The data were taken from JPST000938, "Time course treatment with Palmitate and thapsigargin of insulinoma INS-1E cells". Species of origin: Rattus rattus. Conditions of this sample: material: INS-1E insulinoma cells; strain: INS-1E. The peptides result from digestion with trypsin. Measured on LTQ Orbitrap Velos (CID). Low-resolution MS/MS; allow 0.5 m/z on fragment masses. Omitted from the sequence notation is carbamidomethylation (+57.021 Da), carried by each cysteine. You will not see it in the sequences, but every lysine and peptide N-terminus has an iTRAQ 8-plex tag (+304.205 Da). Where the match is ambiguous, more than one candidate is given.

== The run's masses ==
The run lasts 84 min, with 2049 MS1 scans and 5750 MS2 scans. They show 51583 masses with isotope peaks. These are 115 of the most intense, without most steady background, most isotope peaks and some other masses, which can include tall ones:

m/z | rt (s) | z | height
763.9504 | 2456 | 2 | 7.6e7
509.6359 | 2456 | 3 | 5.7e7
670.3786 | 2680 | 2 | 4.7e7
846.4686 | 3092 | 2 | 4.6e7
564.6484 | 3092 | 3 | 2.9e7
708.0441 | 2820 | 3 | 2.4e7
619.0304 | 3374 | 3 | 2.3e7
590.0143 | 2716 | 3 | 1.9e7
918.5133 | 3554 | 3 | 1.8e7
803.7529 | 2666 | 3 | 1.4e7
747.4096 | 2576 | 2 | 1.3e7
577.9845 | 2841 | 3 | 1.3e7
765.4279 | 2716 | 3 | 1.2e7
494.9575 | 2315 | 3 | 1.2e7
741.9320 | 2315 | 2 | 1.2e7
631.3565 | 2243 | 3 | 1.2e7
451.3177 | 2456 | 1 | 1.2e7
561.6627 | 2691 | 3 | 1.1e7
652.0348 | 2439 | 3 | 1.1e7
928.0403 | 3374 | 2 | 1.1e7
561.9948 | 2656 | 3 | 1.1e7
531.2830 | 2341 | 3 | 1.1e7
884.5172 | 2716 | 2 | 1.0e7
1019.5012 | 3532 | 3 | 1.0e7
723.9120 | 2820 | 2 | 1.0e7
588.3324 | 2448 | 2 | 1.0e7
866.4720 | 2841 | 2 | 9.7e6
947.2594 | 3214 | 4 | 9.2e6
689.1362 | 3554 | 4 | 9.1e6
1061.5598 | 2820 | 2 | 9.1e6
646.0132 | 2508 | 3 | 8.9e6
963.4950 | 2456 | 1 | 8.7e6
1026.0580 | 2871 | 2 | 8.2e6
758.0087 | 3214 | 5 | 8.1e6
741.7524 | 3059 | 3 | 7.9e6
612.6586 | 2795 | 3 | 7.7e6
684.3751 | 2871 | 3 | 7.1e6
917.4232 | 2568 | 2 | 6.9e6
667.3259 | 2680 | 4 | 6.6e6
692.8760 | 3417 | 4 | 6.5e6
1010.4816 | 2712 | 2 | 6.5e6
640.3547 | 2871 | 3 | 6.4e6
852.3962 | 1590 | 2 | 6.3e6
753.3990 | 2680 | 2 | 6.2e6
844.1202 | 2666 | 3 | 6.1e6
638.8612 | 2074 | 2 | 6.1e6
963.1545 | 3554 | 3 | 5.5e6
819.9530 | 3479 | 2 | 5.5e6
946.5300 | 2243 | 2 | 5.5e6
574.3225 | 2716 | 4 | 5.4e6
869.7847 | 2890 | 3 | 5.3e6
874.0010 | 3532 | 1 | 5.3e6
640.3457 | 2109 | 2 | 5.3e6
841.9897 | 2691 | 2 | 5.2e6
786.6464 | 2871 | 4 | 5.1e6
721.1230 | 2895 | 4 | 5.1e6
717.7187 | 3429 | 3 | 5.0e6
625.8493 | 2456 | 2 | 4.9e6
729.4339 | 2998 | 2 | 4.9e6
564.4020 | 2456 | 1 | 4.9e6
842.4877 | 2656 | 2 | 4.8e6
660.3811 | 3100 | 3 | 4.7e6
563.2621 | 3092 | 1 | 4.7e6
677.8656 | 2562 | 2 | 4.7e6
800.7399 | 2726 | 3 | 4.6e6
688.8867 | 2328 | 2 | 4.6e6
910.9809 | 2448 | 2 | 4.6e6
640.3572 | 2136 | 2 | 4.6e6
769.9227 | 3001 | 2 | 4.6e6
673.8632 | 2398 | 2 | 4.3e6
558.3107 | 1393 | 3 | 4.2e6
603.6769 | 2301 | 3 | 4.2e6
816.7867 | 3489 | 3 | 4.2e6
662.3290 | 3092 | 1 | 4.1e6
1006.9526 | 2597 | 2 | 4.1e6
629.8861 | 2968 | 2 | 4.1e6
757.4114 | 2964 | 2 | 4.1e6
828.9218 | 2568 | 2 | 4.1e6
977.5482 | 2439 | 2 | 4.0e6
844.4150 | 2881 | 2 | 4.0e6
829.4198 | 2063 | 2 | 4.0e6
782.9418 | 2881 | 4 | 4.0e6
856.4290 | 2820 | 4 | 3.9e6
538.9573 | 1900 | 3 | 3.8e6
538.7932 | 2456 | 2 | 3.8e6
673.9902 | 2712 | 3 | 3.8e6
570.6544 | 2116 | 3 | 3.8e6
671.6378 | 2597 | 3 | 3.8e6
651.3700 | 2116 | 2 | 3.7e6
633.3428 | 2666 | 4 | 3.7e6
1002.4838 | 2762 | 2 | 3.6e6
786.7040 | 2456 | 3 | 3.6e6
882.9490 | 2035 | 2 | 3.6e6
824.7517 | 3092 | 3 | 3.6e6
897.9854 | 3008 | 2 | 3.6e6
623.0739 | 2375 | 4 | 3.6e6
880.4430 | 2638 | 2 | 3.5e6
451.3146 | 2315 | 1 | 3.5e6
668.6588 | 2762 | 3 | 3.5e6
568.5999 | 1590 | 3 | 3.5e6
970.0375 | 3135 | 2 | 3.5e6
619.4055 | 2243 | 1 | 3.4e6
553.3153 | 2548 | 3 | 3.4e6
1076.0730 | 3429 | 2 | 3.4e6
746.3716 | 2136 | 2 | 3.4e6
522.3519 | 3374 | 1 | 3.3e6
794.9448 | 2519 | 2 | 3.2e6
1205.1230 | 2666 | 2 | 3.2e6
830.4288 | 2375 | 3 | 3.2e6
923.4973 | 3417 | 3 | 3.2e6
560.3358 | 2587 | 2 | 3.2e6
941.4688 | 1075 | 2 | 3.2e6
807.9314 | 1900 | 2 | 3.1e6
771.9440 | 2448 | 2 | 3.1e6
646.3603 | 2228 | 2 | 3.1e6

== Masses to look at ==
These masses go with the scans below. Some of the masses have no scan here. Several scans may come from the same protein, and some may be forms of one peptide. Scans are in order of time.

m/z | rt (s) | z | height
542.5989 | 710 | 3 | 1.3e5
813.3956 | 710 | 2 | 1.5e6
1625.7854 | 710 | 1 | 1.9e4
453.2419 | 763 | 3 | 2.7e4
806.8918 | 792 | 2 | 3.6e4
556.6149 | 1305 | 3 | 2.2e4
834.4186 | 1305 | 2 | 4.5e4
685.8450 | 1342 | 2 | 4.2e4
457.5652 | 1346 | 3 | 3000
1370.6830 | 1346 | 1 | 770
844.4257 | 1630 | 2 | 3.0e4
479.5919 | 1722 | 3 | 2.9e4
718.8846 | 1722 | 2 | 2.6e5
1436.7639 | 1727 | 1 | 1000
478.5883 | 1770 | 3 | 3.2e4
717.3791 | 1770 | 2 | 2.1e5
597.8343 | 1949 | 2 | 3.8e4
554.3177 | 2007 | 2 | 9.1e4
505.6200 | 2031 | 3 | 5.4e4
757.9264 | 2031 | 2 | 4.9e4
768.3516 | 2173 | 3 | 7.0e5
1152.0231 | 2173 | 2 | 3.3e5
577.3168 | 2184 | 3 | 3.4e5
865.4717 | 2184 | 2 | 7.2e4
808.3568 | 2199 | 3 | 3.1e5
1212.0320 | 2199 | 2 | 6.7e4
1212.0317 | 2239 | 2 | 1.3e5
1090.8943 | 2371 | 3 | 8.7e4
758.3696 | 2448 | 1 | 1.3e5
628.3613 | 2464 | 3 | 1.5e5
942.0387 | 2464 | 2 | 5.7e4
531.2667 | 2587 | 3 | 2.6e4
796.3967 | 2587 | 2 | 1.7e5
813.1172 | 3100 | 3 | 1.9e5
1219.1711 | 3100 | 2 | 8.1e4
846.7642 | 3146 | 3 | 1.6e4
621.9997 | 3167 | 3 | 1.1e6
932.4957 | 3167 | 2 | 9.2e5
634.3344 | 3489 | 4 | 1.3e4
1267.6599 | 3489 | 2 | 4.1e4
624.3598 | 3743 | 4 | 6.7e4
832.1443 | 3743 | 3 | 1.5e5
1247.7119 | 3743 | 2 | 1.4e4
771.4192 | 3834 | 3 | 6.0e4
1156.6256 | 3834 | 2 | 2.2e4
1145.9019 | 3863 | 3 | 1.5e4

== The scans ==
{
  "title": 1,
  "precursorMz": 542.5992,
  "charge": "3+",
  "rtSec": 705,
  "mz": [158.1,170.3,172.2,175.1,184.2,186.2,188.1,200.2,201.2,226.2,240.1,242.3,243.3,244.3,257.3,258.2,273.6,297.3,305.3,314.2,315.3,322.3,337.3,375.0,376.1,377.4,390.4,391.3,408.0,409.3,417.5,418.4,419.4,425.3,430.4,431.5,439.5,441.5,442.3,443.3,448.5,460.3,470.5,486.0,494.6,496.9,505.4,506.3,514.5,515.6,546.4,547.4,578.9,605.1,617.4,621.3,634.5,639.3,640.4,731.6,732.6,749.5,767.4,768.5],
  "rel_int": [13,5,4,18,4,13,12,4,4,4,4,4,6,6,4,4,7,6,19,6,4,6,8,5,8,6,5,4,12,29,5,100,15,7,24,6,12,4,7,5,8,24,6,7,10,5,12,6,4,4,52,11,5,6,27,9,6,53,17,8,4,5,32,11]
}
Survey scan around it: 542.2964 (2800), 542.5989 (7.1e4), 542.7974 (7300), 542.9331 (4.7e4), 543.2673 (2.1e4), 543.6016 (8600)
Peptide matches:
1) IQANQQDDSM[Oxidation]R (confident)
Source protein: Lipolysis-stimulated lipoprotein receptor (Lsr, Q9WU74, Rattus norvegicus)
Ion assignments:
ion	m/z
y1-NH3	158.1
y1	175.1
y2	322.3
a1	390.4
y3	409.3
b1	418.4
b1 iso1	419.4
b5++	430.4
y7++	448.5
b6++	494.6
y8++	505.4
b2	546.4
b2 iso1	547.4
b3	617.4
y5	639.3
y5 iso1	640.4
b4	731.6
b4 iso1	732.6
y6	767.4
y6 iso1	768.5

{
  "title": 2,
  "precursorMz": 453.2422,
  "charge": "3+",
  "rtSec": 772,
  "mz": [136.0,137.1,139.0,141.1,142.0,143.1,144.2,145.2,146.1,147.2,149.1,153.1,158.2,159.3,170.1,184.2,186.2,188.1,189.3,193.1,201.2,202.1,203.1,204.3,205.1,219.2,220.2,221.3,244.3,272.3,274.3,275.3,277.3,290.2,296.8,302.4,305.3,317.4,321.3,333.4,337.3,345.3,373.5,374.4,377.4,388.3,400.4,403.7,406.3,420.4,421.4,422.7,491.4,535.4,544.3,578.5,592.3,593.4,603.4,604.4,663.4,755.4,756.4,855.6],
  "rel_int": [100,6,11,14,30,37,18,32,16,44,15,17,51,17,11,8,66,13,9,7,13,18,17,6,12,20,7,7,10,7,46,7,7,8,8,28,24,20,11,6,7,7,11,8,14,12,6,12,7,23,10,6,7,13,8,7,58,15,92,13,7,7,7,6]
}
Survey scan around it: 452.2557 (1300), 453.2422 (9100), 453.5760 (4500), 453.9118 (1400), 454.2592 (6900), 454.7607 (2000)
Peptide matches: unknown

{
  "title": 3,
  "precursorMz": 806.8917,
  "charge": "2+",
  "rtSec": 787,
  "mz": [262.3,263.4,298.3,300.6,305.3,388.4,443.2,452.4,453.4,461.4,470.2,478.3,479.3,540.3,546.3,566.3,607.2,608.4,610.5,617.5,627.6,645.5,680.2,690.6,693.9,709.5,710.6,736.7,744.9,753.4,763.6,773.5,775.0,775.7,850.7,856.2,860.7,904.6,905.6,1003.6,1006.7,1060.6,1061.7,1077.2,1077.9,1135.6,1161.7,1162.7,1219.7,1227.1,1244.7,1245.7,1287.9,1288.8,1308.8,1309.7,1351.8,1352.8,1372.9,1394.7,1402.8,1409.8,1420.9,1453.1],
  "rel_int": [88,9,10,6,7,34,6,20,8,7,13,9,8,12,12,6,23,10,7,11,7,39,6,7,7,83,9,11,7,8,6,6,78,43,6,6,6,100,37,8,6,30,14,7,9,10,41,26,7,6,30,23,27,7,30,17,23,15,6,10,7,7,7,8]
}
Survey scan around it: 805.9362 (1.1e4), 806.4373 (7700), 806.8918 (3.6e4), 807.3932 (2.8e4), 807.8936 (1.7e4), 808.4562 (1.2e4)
Peptide matches:
1) M[Oxidation]TGVPAEETDSR (confident)
Source protein: Oxidation resistance protein 1 (Oxr1, Q4V8B0, Rattus norvegicus)
Ion assignments:
ion	m/z
y2	262.3
b1	452.4
b1 iso1	453.4
y4-NH3	461.4
y4	478.3
y5	607.2
y5 iso1	608.4
b3	610.5
b4	709.5
b4 iso1	710.6
y8	904.6
y8 iso1	905.6
y9	1003.6
b7	1006.7
y10	1060.6
y10 iso1	1061.7
b8	1135.6
y11	1161.7
y11 iso1	1162.7
b9-NH3	1219.7
b10	1351.8
b10 iso1	1352.8
b11-H2O	1420.9

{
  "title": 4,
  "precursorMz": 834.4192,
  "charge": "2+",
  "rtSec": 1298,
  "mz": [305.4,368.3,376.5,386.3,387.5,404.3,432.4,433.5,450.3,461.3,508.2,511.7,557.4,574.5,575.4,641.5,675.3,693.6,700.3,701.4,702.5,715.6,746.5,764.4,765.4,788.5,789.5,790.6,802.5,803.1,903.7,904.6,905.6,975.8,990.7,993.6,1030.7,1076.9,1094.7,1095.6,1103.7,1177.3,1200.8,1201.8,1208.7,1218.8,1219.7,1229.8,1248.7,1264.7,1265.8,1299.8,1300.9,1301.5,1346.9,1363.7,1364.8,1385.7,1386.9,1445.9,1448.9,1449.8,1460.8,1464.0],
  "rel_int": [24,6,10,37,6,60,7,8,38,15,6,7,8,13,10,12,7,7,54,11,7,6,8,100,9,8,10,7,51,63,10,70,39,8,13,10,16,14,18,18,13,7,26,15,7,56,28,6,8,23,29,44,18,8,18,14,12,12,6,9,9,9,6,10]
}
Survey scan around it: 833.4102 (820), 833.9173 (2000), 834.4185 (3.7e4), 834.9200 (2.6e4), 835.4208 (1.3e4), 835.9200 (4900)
Peptide matches:
1) VGLSQDAQDQM[Oxidation]R (confident)
Source protein: non-specific serine/threonine protein kinase (Lats1, F1M2K4, Rattus norvegicus)
Ion assignments:
ion	m/z
a1	376.5
b1	404.3
y3-H2O	432.4
a2	433.5
y3	450.3
b2	461.3
b3-NH3	557.4
b3	574.5
y5-H2O	675.3
y5	693.6
y6-H2O	746.5
y6	764.4
y6 iso1	765.4
b5	789.5
b6	904.6
b6 iso1	905.6
b7	975.8
y9	1094.7
b8	1103.7
b9-H2O	1200.8
b9-H2O iso1	1201.8
b9	1218.8
b9 iso1	1219.7
y11	1264.7
b10	1346.9

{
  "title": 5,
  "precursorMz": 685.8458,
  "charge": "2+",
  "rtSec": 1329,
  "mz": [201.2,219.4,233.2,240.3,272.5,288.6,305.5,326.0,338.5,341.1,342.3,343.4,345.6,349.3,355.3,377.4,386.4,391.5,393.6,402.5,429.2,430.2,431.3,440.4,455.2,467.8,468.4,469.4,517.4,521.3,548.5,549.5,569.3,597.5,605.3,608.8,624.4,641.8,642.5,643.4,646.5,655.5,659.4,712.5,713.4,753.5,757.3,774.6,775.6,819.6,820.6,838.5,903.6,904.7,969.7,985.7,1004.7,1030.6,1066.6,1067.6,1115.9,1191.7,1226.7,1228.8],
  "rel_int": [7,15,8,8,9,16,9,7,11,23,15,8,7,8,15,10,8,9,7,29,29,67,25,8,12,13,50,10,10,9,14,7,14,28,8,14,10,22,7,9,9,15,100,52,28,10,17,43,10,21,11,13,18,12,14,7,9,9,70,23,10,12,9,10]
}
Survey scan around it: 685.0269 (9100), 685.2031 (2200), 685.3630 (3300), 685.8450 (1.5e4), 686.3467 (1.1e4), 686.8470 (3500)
Peptide matches:
1) YEDQELGGR (probable)
Source protein: Tyrosine-protein kinase BAZ1B (Baz1b, A6J0E2, Rattus norvegicus)
Ion assignments:
ion	m/z
y4	402.5
a1	440.4
b1	468.4
b1 iso1	469.4
a2	569.3
b2	597.5
y6	659.4
b3	712.5
b3 iso1	713.4
y7	774.6
y7 iso1	775.6
y8	903.6
y8 iso1	904.7
b5	969.7

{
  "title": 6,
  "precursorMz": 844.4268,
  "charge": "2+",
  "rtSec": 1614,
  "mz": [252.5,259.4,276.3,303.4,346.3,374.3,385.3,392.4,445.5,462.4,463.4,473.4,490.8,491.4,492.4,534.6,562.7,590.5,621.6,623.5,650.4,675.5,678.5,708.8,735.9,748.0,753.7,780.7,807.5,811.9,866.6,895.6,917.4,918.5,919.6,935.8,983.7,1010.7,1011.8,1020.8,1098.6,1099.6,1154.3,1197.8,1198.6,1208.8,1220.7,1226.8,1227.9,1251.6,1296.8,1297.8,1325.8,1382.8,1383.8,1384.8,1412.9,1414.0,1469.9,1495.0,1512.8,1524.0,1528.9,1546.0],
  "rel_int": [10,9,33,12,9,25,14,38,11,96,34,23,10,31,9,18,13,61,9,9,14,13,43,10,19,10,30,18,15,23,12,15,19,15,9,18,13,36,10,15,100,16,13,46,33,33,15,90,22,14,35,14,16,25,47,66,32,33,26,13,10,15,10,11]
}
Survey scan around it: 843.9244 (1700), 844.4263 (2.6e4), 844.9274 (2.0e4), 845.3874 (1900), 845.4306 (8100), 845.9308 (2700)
Peptide matches:
1) SVVYQETN[Deamidated]GETR (confident)
Source protein: Phosphoribosyl pyrophosphate synthase-associated protein 1 (Prpsap1, Q63468, Rattus norvegicus)
Ion assignments:
ion	m/z
y2-NH3	259.4
y2	276.3
b1	392.4
y4-NH3	445.5
y4	462.4
b2	491.4
b2 iso1	492.4
a3	562.7
b3	590.5
y6	678.5
b4	753.7
y7	807.5
b6	1010.7
b6 iso1	1011.8
y9	1098.6
y9 iso1	1099.6
y10	1197.8
b8-H2O	1208.8
b8	1226.8
b8 iso1	1227.9
y11	1296.8
y11 iso1	1297.8
b10	1412.9
b10 iso1	1414.0

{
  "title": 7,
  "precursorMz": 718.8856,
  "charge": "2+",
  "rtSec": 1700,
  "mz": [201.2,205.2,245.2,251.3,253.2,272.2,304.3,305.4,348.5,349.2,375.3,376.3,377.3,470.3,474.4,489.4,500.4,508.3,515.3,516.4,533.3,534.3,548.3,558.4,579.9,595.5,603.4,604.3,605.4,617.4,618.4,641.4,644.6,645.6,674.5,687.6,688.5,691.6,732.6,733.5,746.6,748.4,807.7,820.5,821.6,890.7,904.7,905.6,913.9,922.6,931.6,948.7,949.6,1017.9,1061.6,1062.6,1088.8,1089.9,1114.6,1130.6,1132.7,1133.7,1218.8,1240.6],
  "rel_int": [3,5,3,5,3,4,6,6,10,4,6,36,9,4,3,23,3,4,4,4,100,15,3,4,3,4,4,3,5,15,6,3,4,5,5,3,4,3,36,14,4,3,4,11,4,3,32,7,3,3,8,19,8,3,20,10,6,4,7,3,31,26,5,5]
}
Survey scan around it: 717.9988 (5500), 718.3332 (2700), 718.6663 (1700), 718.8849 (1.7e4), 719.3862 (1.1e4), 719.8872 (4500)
Peptide matches:
1) ALQDGDLASSR (confident)
Source protein: Exocyst complex component 1 (Exoc1, A0A8I5ZLJ5, Rattus norvegicus)
Ion assignments:
ion	m/z
y2-NH3	245.2
a1	348.5
y3	349.2
b1	376.3
b1 iso1	377.3
b2	489.4
y5	533.3
y5 iso1	534.3
b3	617.4
b3 iso1	618.4
y7-H2O	687.6
y7-NH3	688.5
b4	732.6
b4 iso1	733.5
y8	820.5
y8 iso1	821.6
b6	904.7
b6 iso1	905.6
y9	948.7
y9 iso1	949.6
y10	1061.6
y10 iso1	1062.6
b8	1088.8
b8 iso1	1089.9

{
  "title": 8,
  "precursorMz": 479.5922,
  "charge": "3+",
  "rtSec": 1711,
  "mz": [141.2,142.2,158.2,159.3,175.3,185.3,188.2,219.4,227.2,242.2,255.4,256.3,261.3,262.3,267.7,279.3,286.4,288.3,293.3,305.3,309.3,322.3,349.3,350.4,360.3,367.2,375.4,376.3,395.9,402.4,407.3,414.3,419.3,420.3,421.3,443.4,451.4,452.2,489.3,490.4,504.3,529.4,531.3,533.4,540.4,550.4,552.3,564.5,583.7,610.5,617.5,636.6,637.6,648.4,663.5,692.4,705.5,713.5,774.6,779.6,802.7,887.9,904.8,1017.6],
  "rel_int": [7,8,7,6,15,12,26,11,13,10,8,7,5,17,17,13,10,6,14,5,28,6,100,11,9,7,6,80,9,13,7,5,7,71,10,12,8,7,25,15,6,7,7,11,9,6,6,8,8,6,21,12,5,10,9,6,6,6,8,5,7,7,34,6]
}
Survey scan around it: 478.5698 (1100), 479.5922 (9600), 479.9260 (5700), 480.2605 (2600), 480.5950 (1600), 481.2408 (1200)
The same neutral mass as scan 7, at another charge and at about the same time. Recurring here: that scan's b1, b2, b3, y3 and y5.
Peptide matches:
1) ALQDGDLASSR (confident)
Source protein: Exocyst complex component 1 (Exoc1, A0A8I5ZLJ5, Rattus norvegicus)
Ion assignments:
ion	m/z
y1-NH3	158.2
y1 or y3++	175.3
y2	262.3
y3	349.3
y3 iso1	350.4
b1	376.3
y4	420.3
y4 iso1	421.3
b2	489.3
y5	533.4
b3	617.5
y6	648.4
y7	705.5
b7	1017.6

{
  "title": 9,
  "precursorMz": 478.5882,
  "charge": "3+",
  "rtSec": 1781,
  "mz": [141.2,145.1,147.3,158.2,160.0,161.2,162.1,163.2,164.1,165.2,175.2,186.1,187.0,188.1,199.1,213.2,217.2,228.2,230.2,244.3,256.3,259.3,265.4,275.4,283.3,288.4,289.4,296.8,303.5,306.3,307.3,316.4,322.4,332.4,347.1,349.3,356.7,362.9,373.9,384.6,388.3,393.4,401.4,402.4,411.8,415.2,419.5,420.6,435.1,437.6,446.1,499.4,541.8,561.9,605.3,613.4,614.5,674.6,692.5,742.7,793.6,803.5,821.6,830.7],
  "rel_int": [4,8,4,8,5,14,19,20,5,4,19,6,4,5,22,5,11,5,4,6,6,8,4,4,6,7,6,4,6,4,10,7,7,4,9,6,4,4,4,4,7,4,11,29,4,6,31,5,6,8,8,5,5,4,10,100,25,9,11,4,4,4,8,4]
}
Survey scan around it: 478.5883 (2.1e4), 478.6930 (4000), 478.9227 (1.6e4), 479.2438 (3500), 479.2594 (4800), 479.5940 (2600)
Peptide matches:
1) NEGSEPDLIR (confident)
Source protein: Syntaxin-8 (Stx8, Q9Z2Q7, Rattus norvegicus)
Ion assignments:
ion	m/z
y1	175.2
y2	288.4
y5++	307.3
y3	401.4
b5-H2O++	402.4
b1	419.5
b1 iso1	420.6
b3	605.3
y5	613.4
y5 iso1	614.5
b4-H2O	674.6
b4	692.5
b5	821.6

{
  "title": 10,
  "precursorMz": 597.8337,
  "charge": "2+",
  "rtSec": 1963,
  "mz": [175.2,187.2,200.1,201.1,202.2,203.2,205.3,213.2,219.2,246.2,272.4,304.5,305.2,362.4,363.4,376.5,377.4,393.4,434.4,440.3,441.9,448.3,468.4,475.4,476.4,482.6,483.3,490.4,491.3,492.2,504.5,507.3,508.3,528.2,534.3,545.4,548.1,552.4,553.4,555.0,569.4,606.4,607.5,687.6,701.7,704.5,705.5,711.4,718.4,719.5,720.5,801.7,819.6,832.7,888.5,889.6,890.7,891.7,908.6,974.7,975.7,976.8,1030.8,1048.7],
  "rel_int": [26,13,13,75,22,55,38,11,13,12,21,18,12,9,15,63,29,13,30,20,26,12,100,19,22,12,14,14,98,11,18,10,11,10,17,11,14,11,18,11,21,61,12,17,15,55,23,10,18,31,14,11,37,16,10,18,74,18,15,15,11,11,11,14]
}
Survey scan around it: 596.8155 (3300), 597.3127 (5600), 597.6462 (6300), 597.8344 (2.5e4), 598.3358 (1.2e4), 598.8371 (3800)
Peptide matches:
1) ADDLITSR (confident)
Source protein: INO80 complex subunit D (Ino80d, D3ZTM2, Rattus norvegicus)
Ion assignments:
ion	m/z
y1	175.2
y3	363.4
b1	376.5
y4	476.4
b2	491.3
b2 iso1	492.2
b3	606.4
b3 iso1	607.5
y6	704.5
y6 iso1	705.5
b4	719.5
b4 iso1	720.5
y7	819.6
b5	832.7

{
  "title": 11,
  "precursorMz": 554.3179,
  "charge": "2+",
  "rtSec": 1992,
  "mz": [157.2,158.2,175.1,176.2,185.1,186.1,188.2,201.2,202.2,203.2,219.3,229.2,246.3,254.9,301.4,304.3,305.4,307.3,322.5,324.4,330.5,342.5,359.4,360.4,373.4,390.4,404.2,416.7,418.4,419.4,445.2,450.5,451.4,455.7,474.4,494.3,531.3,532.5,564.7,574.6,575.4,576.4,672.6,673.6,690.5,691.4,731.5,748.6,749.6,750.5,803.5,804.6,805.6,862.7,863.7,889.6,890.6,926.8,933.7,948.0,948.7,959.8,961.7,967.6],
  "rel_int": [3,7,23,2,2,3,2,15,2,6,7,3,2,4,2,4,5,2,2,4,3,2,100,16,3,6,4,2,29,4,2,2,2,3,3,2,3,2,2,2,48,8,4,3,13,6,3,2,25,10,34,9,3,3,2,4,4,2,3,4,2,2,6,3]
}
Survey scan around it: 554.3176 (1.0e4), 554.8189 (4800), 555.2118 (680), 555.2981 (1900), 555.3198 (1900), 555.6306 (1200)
Peptide matches:
1) LDTDLAR (confident)
Source protein: Inhibitor of growth protein (Ing4, A0A8J8YN55, Rattus norvegicus)
Ion assignments:
ion	m/z
y1-H2O	157.2
y1-NH3	158.2
y1	175.1
y2	246.3
y3	359.4
y3 iso1	360.4
a1	390.4
b1	418.4
b1 iso1	419.4
y4	474.4
y5	575.4
y5 iso1	576.4
y6	690.5
y6 iso1	691.4
b4-H2O	731.5
b4	749.6
b4 iso1	750.5
b5	862.7
b6	933.7

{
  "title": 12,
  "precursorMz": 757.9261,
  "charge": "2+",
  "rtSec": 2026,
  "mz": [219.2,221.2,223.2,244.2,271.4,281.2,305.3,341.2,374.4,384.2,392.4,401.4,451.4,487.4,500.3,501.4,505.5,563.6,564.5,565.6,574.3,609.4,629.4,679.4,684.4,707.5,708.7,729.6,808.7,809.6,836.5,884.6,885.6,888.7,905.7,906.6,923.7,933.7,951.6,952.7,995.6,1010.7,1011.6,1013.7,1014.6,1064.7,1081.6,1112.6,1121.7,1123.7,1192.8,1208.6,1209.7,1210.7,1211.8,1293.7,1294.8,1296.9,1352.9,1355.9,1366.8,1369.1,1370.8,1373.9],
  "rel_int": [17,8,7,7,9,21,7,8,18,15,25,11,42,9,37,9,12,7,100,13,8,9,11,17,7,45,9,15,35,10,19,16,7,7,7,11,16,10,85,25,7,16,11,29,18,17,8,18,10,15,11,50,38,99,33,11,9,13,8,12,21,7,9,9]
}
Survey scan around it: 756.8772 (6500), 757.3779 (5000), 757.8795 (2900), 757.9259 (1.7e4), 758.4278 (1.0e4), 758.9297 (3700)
Peptide matches:
1) SLSDEDLK (confident)
Source protein: Pleckstrin and Sec7 domain containing 3 (Psd3, A0A8I5Y8H6, Rattus norvegicus)
Ion assignments:
ion	m/z
b1	392.4
y1	451.4
b2-H2O	487.4
b2	505.5
y2 or a3	564.5
b3-H2O	574.3
y3	679.4
b4	707.5
b4 iso1	708.7
y4	808.7
y4 iso1	809.6
b5	836.5
y5-H2O	905.7
y5-NH3	906.6
y5	923.7
b6-H2O	933.7
b6	951.6
b6 iso1	952.7
y6	1010.7
y6 iso1	1011.6
b7	1064.7
y7	1123.7

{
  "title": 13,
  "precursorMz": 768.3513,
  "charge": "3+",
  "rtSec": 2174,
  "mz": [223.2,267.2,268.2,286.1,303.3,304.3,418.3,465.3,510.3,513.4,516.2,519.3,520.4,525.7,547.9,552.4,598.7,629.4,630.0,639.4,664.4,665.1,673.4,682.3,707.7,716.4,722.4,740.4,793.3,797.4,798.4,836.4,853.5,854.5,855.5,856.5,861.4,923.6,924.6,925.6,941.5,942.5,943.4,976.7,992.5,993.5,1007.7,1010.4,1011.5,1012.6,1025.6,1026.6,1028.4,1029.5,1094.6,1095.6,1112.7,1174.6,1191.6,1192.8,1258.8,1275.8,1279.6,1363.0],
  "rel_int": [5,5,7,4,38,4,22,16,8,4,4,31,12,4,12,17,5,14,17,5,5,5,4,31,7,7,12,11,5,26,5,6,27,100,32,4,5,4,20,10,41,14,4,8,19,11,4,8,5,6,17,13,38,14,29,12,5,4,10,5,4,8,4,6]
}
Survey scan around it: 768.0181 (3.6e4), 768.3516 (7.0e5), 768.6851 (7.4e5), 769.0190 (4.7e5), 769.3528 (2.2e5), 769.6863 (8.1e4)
Peptide matches:
1) CSSTLATSYSSGDYTDQR (confident)
Source protein: Neuroendocrine convertase 1 (Pcsk1, P28840, Rattus norvegicus)
Ion assignments:
ion	m/z
y2-NH3	286.1
y2	303.3
y3	418.3
b1	465.3
y4	519.3
y4 iso1	520.4
b2	552.4
b9-H2O++	629.4
b3	639.4
y5-H2O	664.4
y5	682.3
b11-H2O++	716.4
b4-H2O	722.4
b4	740.4
y6	797.4
y6 iso1	798.4
y7-H2O	836.4
b5	853.5
y7	854.5
y7 iso1	855.5
b6	924.6
b6 iso1	925.6
y8	941.5
y8 iso1	942.5
b7	1025.6
b7 iso1	1026.6
y9	1028.4
y9 iso1	1029.5
b8-H2O	1094.6
b8-H2O iso1	1095.6
b8	1112.7
y10-NH3	1174.6
y10	1191.6
y10 iso1	1192.8
b9	1275.8

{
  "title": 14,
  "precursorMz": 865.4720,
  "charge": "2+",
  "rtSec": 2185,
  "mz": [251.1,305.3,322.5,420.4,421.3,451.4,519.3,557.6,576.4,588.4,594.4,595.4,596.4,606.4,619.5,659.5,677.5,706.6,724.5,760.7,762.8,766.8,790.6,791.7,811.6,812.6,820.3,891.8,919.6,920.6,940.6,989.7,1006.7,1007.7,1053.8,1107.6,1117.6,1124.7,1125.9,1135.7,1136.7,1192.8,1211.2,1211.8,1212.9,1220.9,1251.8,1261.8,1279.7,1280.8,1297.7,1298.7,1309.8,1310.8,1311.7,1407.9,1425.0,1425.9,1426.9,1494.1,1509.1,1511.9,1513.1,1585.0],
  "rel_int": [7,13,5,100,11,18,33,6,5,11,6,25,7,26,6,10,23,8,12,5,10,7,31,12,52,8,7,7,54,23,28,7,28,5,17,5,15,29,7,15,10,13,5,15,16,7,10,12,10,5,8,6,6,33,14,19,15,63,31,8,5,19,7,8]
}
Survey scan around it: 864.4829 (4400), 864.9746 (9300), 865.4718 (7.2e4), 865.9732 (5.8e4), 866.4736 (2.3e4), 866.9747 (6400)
Peptide matches:
1) DVSALESEGSK (confident)
Source protein: C-Jun-amino-terminal kinase-interacting protein 4 (Spag9, A0A0G2K6E8, Rattus norvegicus)
Ion assignments:
ion	m/z
b1	420.4
b1 iso1	421.3
y1	451.4
b2	519.3
b3-H2O	588.4
y3	595.4
y3 iso1	596.4
b3 or y9++	606.4
b4-H2O	659.5
b4	677.5
y4-H2O	706.6
y4	724.5
b5	790.6
b5 iso1	791.7
y5	811.6
y5 iso1	812.6
b6	919.6
b6 iso1	920.6
y6	940.6
b7	1006.7
b7 iso1	1007.7
y7	1053.8
b8-H2O	1117.6
y8	1124.7
y8 iso1	1125.9
b8	1135.7
b8 iso1	1136.7
b9	1192.8
y9	1211.8
b10-H2O	1261.8
b10	1279.7
b10 iso1	1280.8
y10	1310.8
y10 iso1	1311.7

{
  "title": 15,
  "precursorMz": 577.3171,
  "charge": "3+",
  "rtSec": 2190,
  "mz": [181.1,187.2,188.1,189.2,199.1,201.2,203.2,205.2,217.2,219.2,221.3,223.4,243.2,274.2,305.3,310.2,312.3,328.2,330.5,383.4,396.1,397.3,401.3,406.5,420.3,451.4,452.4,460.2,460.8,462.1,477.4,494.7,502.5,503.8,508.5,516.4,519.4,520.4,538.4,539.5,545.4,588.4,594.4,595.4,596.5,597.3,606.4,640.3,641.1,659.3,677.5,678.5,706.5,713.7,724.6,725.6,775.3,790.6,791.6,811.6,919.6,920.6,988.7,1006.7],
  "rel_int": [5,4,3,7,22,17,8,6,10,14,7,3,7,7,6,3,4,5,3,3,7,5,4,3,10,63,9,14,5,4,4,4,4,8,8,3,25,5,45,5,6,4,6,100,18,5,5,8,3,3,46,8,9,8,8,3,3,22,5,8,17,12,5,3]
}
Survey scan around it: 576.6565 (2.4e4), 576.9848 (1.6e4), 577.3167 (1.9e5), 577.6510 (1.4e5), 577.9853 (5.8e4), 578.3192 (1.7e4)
Same neutral mass as scan 14, at another charge and at about the same time. Recurring here: scan 14's b4, b5, b6, b7, y1, y3, y4 and y5.
Peptide matches:
1) DVSALESEGSK (confident)
Source protein: C-Jun-amino-terminal kinase-interacting protein 4 (Spag9, A0A0G2K6E8, Rattus norvegicus)
Ion assignments:
ion	m/z
b1	420.3
y1	451.4
y1 iso1	452.4
b6++	460.2
b7++	503.8
b2	519.4
y2	538.4
y2 iso1	539.5
y3	595.4
y3 iso1	596.5
b4	677.5
b4 iso1	678.5
y4-H2O	706.5
y4	724.6
y4 iso1	725.6
b5	790.6
b5 iso1	791.6
y5	811.6
b6	919.6
b6 iso1	920.6
b7	1006.7

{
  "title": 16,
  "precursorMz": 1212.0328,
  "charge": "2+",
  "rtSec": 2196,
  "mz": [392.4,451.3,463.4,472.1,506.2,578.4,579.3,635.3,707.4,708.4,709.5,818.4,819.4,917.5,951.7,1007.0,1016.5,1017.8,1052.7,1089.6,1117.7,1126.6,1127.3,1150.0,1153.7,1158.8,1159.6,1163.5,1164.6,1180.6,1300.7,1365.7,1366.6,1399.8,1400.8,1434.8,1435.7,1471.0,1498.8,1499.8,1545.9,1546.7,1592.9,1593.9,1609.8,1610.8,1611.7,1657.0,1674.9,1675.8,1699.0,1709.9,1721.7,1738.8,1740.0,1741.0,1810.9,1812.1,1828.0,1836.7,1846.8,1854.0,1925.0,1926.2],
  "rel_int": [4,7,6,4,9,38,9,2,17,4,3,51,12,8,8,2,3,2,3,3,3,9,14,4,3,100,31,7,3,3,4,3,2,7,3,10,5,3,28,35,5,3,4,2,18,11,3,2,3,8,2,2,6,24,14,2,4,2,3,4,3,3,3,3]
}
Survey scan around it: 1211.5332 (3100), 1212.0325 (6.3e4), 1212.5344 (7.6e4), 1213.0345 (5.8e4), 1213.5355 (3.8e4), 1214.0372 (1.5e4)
Peptide matches:
1) SSDEPMTTYVVCNECGNR (probable)
Source protein: Transcription elongation factor A protein 2 (Tcea2, Q63799, Rattus norvegicus)
Ion assignments:
ion	m/z
b1	392.4
a2	451.3
y4	506.2
y5	635.3
b6	951.7
y17++	1016.5
b7	1052.7
y9-H2O	1089.6
b8	1153.7
b12-H2O	1657.0
b12	1674.9

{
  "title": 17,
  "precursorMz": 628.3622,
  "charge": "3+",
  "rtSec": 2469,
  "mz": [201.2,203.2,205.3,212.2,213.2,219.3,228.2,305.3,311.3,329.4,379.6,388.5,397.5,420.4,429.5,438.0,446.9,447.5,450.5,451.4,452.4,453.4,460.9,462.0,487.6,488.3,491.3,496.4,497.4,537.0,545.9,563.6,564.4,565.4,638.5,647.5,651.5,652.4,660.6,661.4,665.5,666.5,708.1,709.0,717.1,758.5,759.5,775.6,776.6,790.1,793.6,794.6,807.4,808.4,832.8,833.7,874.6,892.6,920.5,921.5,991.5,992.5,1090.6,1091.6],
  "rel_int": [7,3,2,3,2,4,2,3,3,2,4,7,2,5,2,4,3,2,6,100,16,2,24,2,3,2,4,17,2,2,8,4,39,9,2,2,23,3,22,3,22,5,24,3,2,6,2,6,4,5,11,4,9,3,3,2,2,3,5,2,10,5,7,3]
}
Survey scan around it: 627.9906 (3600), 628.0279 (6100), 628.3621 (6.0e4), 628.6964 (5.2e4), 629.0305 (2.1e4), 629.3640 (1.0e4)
Peptide matches:
1) DASDNLAVQTLK (confident)
Source protein: eIF-2-alpha kinase GCN2 (Eif2ak4, D4A7V9, Rattus norvegicus)
Ion assignments:
ion	m/z
b1	420.4
y5++	446.9
y1	451.4
y1 iso1	452.4
b6++	460.9
b2	491.3
b7++	496.4
b8++	545.9
y2	564.4
y2 iso1	565.4
b10-H2O++	651.5
b10++	660.6
y3	665.5
y3 iso1	666.5
b11-H2O++	708.1
b11++	717.1
y4-H2O	775.6
y4	793.6
y4 iso1	794.6
b5	807.4
b5 iso1	808.4
y5-H2O	874.6
y5	892.6
b6	920.5
b6 iso1	921.5
b7	991.5
b7 iso1	992.5
b8	1090.6
b8 iso1	1091.6

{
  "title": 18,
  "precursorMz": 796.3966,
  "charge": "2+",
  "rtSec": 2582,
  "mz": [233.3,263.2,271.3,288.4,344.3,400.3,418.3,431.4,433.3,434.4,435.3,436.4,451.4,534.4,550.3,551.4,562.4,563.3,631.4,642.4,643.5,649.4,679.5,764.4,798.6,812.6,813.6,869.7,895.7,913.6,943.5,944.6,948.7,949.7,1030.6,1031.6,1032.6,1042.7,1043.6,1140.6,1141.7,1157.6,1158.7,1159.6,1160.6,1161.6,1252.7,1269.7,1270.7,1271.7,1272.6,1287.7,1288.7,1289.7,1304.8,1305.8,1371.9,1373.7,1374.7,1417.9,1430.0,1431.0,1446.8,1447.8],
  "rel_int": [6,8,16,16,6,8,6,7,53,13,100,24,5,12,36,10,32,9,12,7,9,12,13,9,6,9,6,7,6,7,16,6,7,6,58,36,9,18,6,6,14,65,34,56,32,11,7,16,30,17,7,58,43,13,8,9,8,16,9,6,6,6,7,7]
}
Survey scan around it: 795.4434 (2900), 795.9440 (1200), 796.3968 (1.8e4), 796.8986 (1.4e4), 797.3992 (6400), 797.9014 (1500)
Peptide matches:
1) QESYTEDFIR (confident)
Source protein: Small ribosomal subunit protein uS9m (Mrps9, A6INQ7, Rattus norvegicus)
Ion assignments:
ion	m/z
y2-NH3	271.3
y2	288.4
y3-NH3	418.3
b1	433.3
b1 iso1	434.4
y3	435.3
y3 iso1	436.4
a2	534.4
y4	550.3
y4 iso1	551.4
b2	562.4
b2 iso1	563.3
b3-H2O	631.4
b3	649.4
y5	679.5
b4	812.6
b4 iso1	813.6
b5-H2O	895.7
b5	913.6
y7	943.5
y7 iso1	944.6
y8	1030.6
y8 iso1	1031.6
b6	1042.7
b6 iso1	1043.6
b7-NH3	1140.6
b7	1157.6
b7 iso1	1158.7
y9	1159.6
y9 iso1	1160.6
b8-NH3	1287.7
b8-NH3 iso1	1288.7
b8	1304.8
b9	1417.9

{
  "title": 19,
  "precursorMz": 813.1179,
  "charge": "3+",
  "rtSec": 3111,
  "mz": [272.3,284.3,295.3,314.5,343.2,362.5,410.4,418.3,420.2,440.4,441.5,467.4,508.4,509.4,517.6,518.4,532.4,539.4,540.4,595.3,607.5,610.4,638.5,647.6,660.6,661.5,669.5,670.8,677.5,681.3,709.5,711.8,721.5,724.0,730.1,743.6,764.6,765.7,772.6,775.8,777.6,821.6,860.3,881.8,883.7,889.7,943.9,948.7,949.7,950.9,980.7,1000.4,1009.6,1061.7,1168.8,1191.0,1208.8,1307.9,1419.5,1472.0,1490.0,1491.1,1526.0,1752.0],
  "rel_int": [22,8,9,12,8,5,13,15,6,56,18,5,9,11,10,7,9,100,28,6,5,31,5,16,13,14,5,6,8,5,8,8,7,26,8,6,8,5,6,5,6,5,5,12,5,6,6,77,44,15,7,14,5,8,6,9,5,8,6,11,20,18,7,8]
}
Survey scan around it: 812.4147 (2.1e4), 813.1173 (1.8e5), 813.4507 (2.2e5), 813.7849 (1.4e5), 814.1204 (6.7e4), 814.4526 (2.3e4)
Peptide matches:
1) LVAADNQDTGSLPQLAVPAPR (confident)
Source protein: K Homology domain-containing protein (Ankhd1, A0ABK0LAD1, Rattus norvegicus)
Ion assignments:
ion	m/z
y2	272.3
y3	343.2
y7++	362.5
b1	418.3
y4	440.4
y4 iso1	441.5
b2	517.6
y5	539.4
y5 iso1	540.4
y6	610.4
y14++	711.8
y15++	775.8
y9	948.7
y9 iso1	949.7
y10	1061.7
b12-H2O	1472.0
b12	1490.0
b12 iso1	1491.1

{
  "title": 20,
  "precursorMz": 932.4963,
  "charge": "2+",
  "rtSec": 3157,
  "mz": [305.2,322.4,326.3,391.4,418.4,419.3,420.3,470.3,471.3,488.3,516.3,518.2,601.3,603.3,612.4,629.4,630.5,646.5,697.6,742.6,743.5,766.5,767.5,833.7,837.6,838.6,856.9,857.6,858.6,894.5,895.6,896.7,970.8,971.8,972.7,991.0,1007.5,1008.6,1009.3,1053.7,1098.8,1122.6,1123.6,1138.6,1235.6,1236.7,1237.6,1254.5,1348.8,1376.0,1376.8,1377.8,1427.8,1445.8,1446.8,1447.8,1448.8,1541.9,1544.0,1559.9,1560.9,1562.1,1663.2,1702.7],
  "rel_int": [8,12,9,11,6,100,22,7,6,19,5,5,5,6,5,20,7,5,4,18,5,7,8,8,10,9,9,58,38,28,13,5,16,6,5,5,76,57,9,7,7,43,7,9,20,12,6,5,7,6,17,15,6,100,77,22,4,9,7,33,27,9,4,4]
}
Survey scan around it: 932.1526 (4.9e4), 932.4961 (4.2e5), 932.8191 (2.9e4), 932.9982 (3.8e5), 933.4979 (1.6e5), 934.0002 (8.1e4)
Peptide matches:
1) NPLLDLGAYDQQGR (confident)
Source protein: Nuclear pore membrane glycoprotein 210 (Nup210, P11654, Rattus norvegicus)
Ion assignments:
ion	m/z
a1	391.4
b1	419.3
b1 iso1	420.3
y4-H2O	470.3
y4 or a2	488.3
b2	516.3
y5	603.3
b3-NH3	612.4
b3	629.4
b3 iso1	630.5
b4	742.6
b4 iso1	743.5
y6	766.5
y7	837.6
b5	857.6
b5 iso1	858.6
y8	894.5
y8 iso1	895.6
b6	970.8
b6 iso1	971.8
y9	1007.5
y9 iso1	1008.6
b8	1098.8
y10	1122.6
y10 iso1	1123.6
y11	1235.6
y11 iso1	1236.7
b10	1376.8
b10 iso1	1377.8
y13-H2O	1427.8
y13	1445.8
y13 iso1	1446.8

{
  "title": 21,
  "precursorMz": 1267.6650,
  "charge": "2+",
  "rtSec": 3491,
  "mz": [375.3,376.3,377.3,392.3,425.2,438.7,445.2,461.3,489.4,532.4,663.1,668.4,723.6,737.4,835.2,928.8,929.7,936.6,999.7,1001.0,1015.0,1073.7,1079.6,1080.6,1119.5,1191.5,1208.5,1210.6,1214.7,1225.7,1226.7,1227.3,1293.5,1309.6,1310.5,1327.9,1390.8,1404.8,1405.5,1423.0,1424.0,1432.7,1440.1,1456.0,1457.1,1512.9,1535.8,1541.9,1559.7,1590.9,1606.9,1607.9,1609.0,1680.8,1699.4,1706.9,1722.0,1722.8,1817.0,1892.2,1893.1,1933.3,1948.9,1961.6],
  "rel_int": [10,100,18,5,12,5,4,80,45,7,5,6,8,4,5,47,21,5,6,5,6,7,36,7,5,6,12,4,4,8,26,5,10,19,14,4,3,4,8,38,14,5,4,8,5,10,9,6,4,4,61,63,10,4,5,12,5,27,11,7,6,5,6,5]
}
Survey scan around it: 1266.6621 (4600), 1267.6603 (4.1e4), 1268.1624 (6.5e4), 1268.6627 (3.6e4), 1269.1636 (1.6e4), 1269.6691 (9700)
Peptide matches:
1) ALPGGLDAIITEGGENFSQGQR (confident)
Source protein: ATP-binding cassette sub-family C member 8 (Abcc8, Q09429, Rattus norvegicus)
Ion assignments:
ion	m/z
b1	376.3
b1 iso1	377.3
a2	461.3
b2	489.4
b7	928.8
b7 iso1	929.7
b8	999.7
y10	1079.6
y10 iso1	1080.6
y11-NH3	1191.5
y11	1208.5
b10	1225.7
y12	1309.6
y12 iso1	1310.5
y13-H2O	1404.8
y13	1423.0
y13 iso1	1424.0
b12	1456.0
b12 iso1	1457.1
b13	1512.9
y14	1535.8
a14	1541.9
y15	1606.9
y15 iso1	1607.9
y16	1722.0
y17-H2O	1817.0
y19	1948.9

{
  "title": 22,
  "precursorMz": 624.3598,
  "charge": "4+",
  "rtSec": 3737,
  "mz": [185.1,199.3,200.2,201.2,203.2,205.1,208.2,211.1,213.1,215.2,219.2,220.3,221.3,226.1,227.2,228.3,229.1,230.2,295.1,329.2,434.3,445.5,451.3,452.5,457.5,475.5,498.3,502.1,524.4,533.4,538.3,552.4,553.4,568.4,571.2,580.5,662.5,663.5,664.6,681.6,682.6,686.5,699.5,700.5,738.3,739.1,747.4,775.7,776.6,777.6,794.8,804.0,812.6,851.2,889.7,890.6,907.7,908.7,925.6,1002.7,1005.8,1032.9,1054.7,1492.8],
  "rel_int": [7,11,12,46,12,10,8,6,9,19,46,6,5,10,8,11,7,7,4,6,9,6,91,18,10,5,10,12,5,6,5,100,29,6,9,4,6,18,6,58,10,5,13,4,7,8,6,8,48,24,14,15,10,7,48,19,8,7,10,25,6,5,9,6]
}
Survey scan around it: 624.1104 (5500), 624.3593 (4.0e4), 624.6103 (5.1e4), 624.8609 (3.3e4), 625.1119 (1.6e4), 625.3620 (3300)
Peptide matches:
1) EVENLILENTQLLETK (confident)
Source protein: C-Jun-amino-terminal kinase-interacting protein 4 (Spag9, A0A0G2K6E8, Rattus norvegicus)
Ion assignments:
ion	m/z
b1	434.3
y1	451.3
b6++	502.1
b2	533.4
y2	552.4
y2 iso1	553.4
b3	662.5
y3-H2O	663.5
y3	681.6
y3 iso1	682.6
y10-H2O++	738.3
y10++	747.4
b4	776.6
b4 iso1	777.6
y11++	804.0
b5	889.7
b5 iso1	890.6
y5	907.7
b6	1002.7

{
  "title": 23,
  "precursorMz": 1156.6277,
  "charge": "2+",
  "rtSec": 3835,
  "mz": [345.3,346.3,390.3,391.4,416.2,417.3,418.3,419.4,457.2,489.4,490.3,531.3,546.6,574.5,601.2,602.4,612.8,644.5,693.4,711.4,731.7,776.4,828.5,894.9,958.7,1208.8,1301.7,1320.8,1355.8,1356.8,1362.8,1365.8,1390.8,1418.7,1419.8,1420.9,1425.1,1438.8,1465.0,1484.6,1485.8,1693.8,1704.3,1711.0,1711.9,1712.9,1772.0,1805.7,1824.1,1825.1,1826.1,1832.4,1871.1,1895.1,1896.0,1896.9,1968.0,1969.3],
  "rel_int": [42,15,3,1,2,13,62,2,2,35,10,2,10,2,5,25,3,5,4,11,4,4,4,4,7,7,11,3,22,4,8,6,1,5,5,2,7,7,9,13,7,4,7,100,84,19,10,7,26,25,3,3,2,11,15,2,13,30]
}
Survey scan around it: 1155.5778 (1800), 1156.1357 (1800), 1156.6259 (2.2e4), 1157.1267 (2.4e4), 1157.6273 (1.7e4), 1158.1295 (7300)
Peptide matches:
1) IALPEEFSQVYSLADGIR (confident)
Source protein: Zinc finger ZZ-type and EF-hand domain containing 1 (Zzef1, D3ZG78, Rattus norvegicus)
Ion assignments:
ion	m/z
y3	345.3
a1	390.3
b1	418.3
b1 iso1	419.4
b2	489.4
b2 iso1	490.3
y5	531.3
a3	574.5
b3	602.4
y6	644.5
y7	731.7
b5	828.5
y11	1208.8
b9-H2O	1301.7
y12	1355.8
y12 iso1	1356.8
b10	1418.7
b10 iso1	1419.8
y13	1484.6
y13 iso1	1485.8
y15-NH3	1693.8
y15	1711.0
y15 iso1	1711.9
y16	1824.1
y16 iso1	1825.1
y17	1895.1
y17 iso1	1896.0
b15	1968.0

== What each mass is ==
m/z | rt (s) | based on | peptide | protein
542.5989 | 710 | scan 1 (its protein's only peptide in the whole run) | IQANQQDDSM[Oxidation]R | Lsr (rests on one peptide)
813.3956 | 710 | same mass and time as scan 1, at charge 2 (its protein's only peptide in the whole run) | IQANQQDDSM[Oxidation]R | Lsr (rests on one peptide)
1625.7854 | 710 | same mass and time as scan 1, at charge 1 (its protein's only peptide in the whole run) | IQANQQDDSM[Oxidation]R | Lsr (rests on one peptide)
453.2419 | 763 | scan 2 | no label | -
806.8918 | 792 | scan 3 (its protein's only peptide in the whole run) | M[Oxidation]TGVPAEETDSR | Oxr1 (rests on one peptide)
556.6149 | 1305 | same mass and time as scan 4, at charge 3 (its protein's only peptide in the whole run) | VGLSQDAQDQM[Oxidation]R | Lats1 (rests on one peptide)
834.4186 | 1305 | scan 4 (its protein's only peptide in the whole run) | VGLSQDAQDQM[Oxidation]R | Lats1 (rests on one peptide)
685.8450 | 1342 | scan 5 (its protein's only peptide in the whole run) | YEDQELGGR | Baz1b (rests on one peptide)
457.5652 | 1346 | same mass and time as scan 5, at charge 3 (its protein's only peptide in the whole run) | YEDQELGGR | Baz1b (rests on one peptide)
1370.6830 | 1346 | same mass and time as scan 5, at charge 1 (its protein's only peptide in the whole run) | YEDQELGGR | Baz1b (rests on one peptide)
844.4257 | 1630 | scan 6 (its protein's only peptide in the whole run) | SVVYQETN[Deamidated]GETR | Prpsap1 (rests on one peptide)
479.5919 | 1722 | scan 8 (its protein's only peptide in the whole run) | ALQDGDLASSR | Exoc1 (rests on one peptide)
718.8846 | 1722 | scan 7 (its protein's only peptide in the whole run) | ALQDGDLASSR | Exoc1 (rests on one peptide)
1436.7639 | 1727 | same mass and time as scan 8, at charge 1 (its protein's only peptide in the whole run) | ALQDGDLASSR | Exoc1 (rests on one peptide)
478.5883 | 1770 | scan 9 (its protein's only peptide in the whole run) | NEGSEPDLIR | Stx8 (rests on one peptide)
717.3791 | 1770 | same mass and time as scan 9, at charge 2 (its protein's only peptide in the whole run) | NEGSEPDLIR | Stx8 (rests on one peptide)
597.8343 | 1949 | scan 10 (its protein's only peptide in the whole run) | ADDLITSR | Ino80d (rests on one peptide)
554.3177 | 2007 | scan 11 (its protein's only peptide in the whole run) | LDTDLAR | Ing4 (rests on one peptide)
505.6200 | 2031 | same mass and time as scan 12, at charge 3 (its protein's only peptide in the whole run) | SLSDEDLK | Psd3 (rests on one peptide)
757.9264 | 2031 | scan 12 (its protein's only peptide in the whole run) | SLSDEDLK | Psd3 (rests on one peptide)
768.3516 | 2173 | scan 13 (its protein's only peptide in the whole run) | CSSTLATSYSSGDYTDQR | Pcsk1 (rests on one peptide)
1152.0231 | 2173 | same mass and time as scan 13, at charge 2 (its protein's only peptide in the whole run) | CSSTLATSYSSGDYTDQR | Pcsk1 (rests on one peptide)
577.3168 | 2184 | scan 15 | DVSALESEGSK | Spag9
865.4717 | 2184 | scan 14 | DVSALESEGSK | Spag9
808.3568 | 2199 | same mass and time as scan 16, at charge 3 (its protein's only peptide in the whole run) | SSDEPMTTYVVCNECGNR | Tcea2 (rests on one peptide)
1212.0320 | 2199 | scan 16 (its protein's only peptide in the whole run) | SSDEPMTTYVVCNECGNR | Tcea2 (rests on one peptide)
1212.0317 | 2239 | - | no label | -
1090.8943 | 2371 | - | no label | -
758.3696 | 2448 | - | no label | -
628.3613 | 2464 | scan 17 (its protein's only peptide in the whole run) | DASDNLAVQTLK | Eif2ak4 (rests on one peptide)
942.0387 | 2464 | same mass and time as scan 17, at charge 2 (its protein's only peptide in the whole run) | DASDNLAVQTLK | Eif2ak4 (rests on one peptide)
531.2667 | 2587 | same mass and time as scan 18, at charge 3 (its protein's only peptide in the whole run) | QESYTEDFIR | Mrps9 (rests on one peptide)
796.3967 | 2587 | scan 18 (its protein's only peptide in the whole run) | QESYTEDFIR | Mrps9 (rests on one peptide)
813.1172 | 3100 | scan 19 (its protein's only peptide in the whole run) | LVAADNQDTGSLPQLAVPAPR | Ankhd1 (rests on one peptide)
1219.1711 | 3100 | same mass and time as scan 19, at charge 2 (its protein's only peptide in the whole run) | LVAADNQDTGSLPQLAVPAPR | Ankhd1 (rests on one peptide)
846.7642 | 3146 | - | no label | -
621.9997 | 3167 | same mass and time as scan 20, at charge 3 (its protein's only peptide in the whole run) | NPLLDLGAYDQQGR | Nup210 (rests on one peptide)
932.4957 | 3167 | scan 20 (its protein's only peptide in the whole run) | NPLLDLGAYDQQGR | Nup210 (rests on one peptide)
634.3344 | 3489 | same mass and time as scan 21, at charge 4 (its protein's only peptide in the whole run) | ALPGGLDAIITEGGENFSQGQR | Abcc8 (rests on one peptide)
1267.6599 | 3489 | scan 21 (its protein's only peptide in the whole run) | ALPGGLDAIITEGGENFSQGQR | Abcc8 (rests on one peptide)
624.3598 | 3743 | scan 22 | EVENLILENTQLLETK | Spag9
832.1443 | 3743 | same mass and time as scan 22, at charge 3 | EVENLILENTQLLETK | Spag9
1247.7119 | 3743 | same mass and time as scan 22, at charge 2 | EVENLILENTQLLETK | Spag9
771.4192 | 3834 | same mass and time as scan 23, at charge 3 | IALPEEFSQVYSLADGIR | Zzef1
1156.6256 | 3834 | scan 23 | IALPEEFSQVYSLADGIR | Zzef1
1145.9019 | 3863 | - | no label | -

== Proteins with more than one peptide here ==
- Scans 14, 15 and 22: 2 peptides of C-Jun-amino-terminal kinase-interacting protein 4 (Spag9, A0A0G2K6E8, Rattus norvegicus). These scans cover residues 413-428 and 719-729 of its 1352 residues.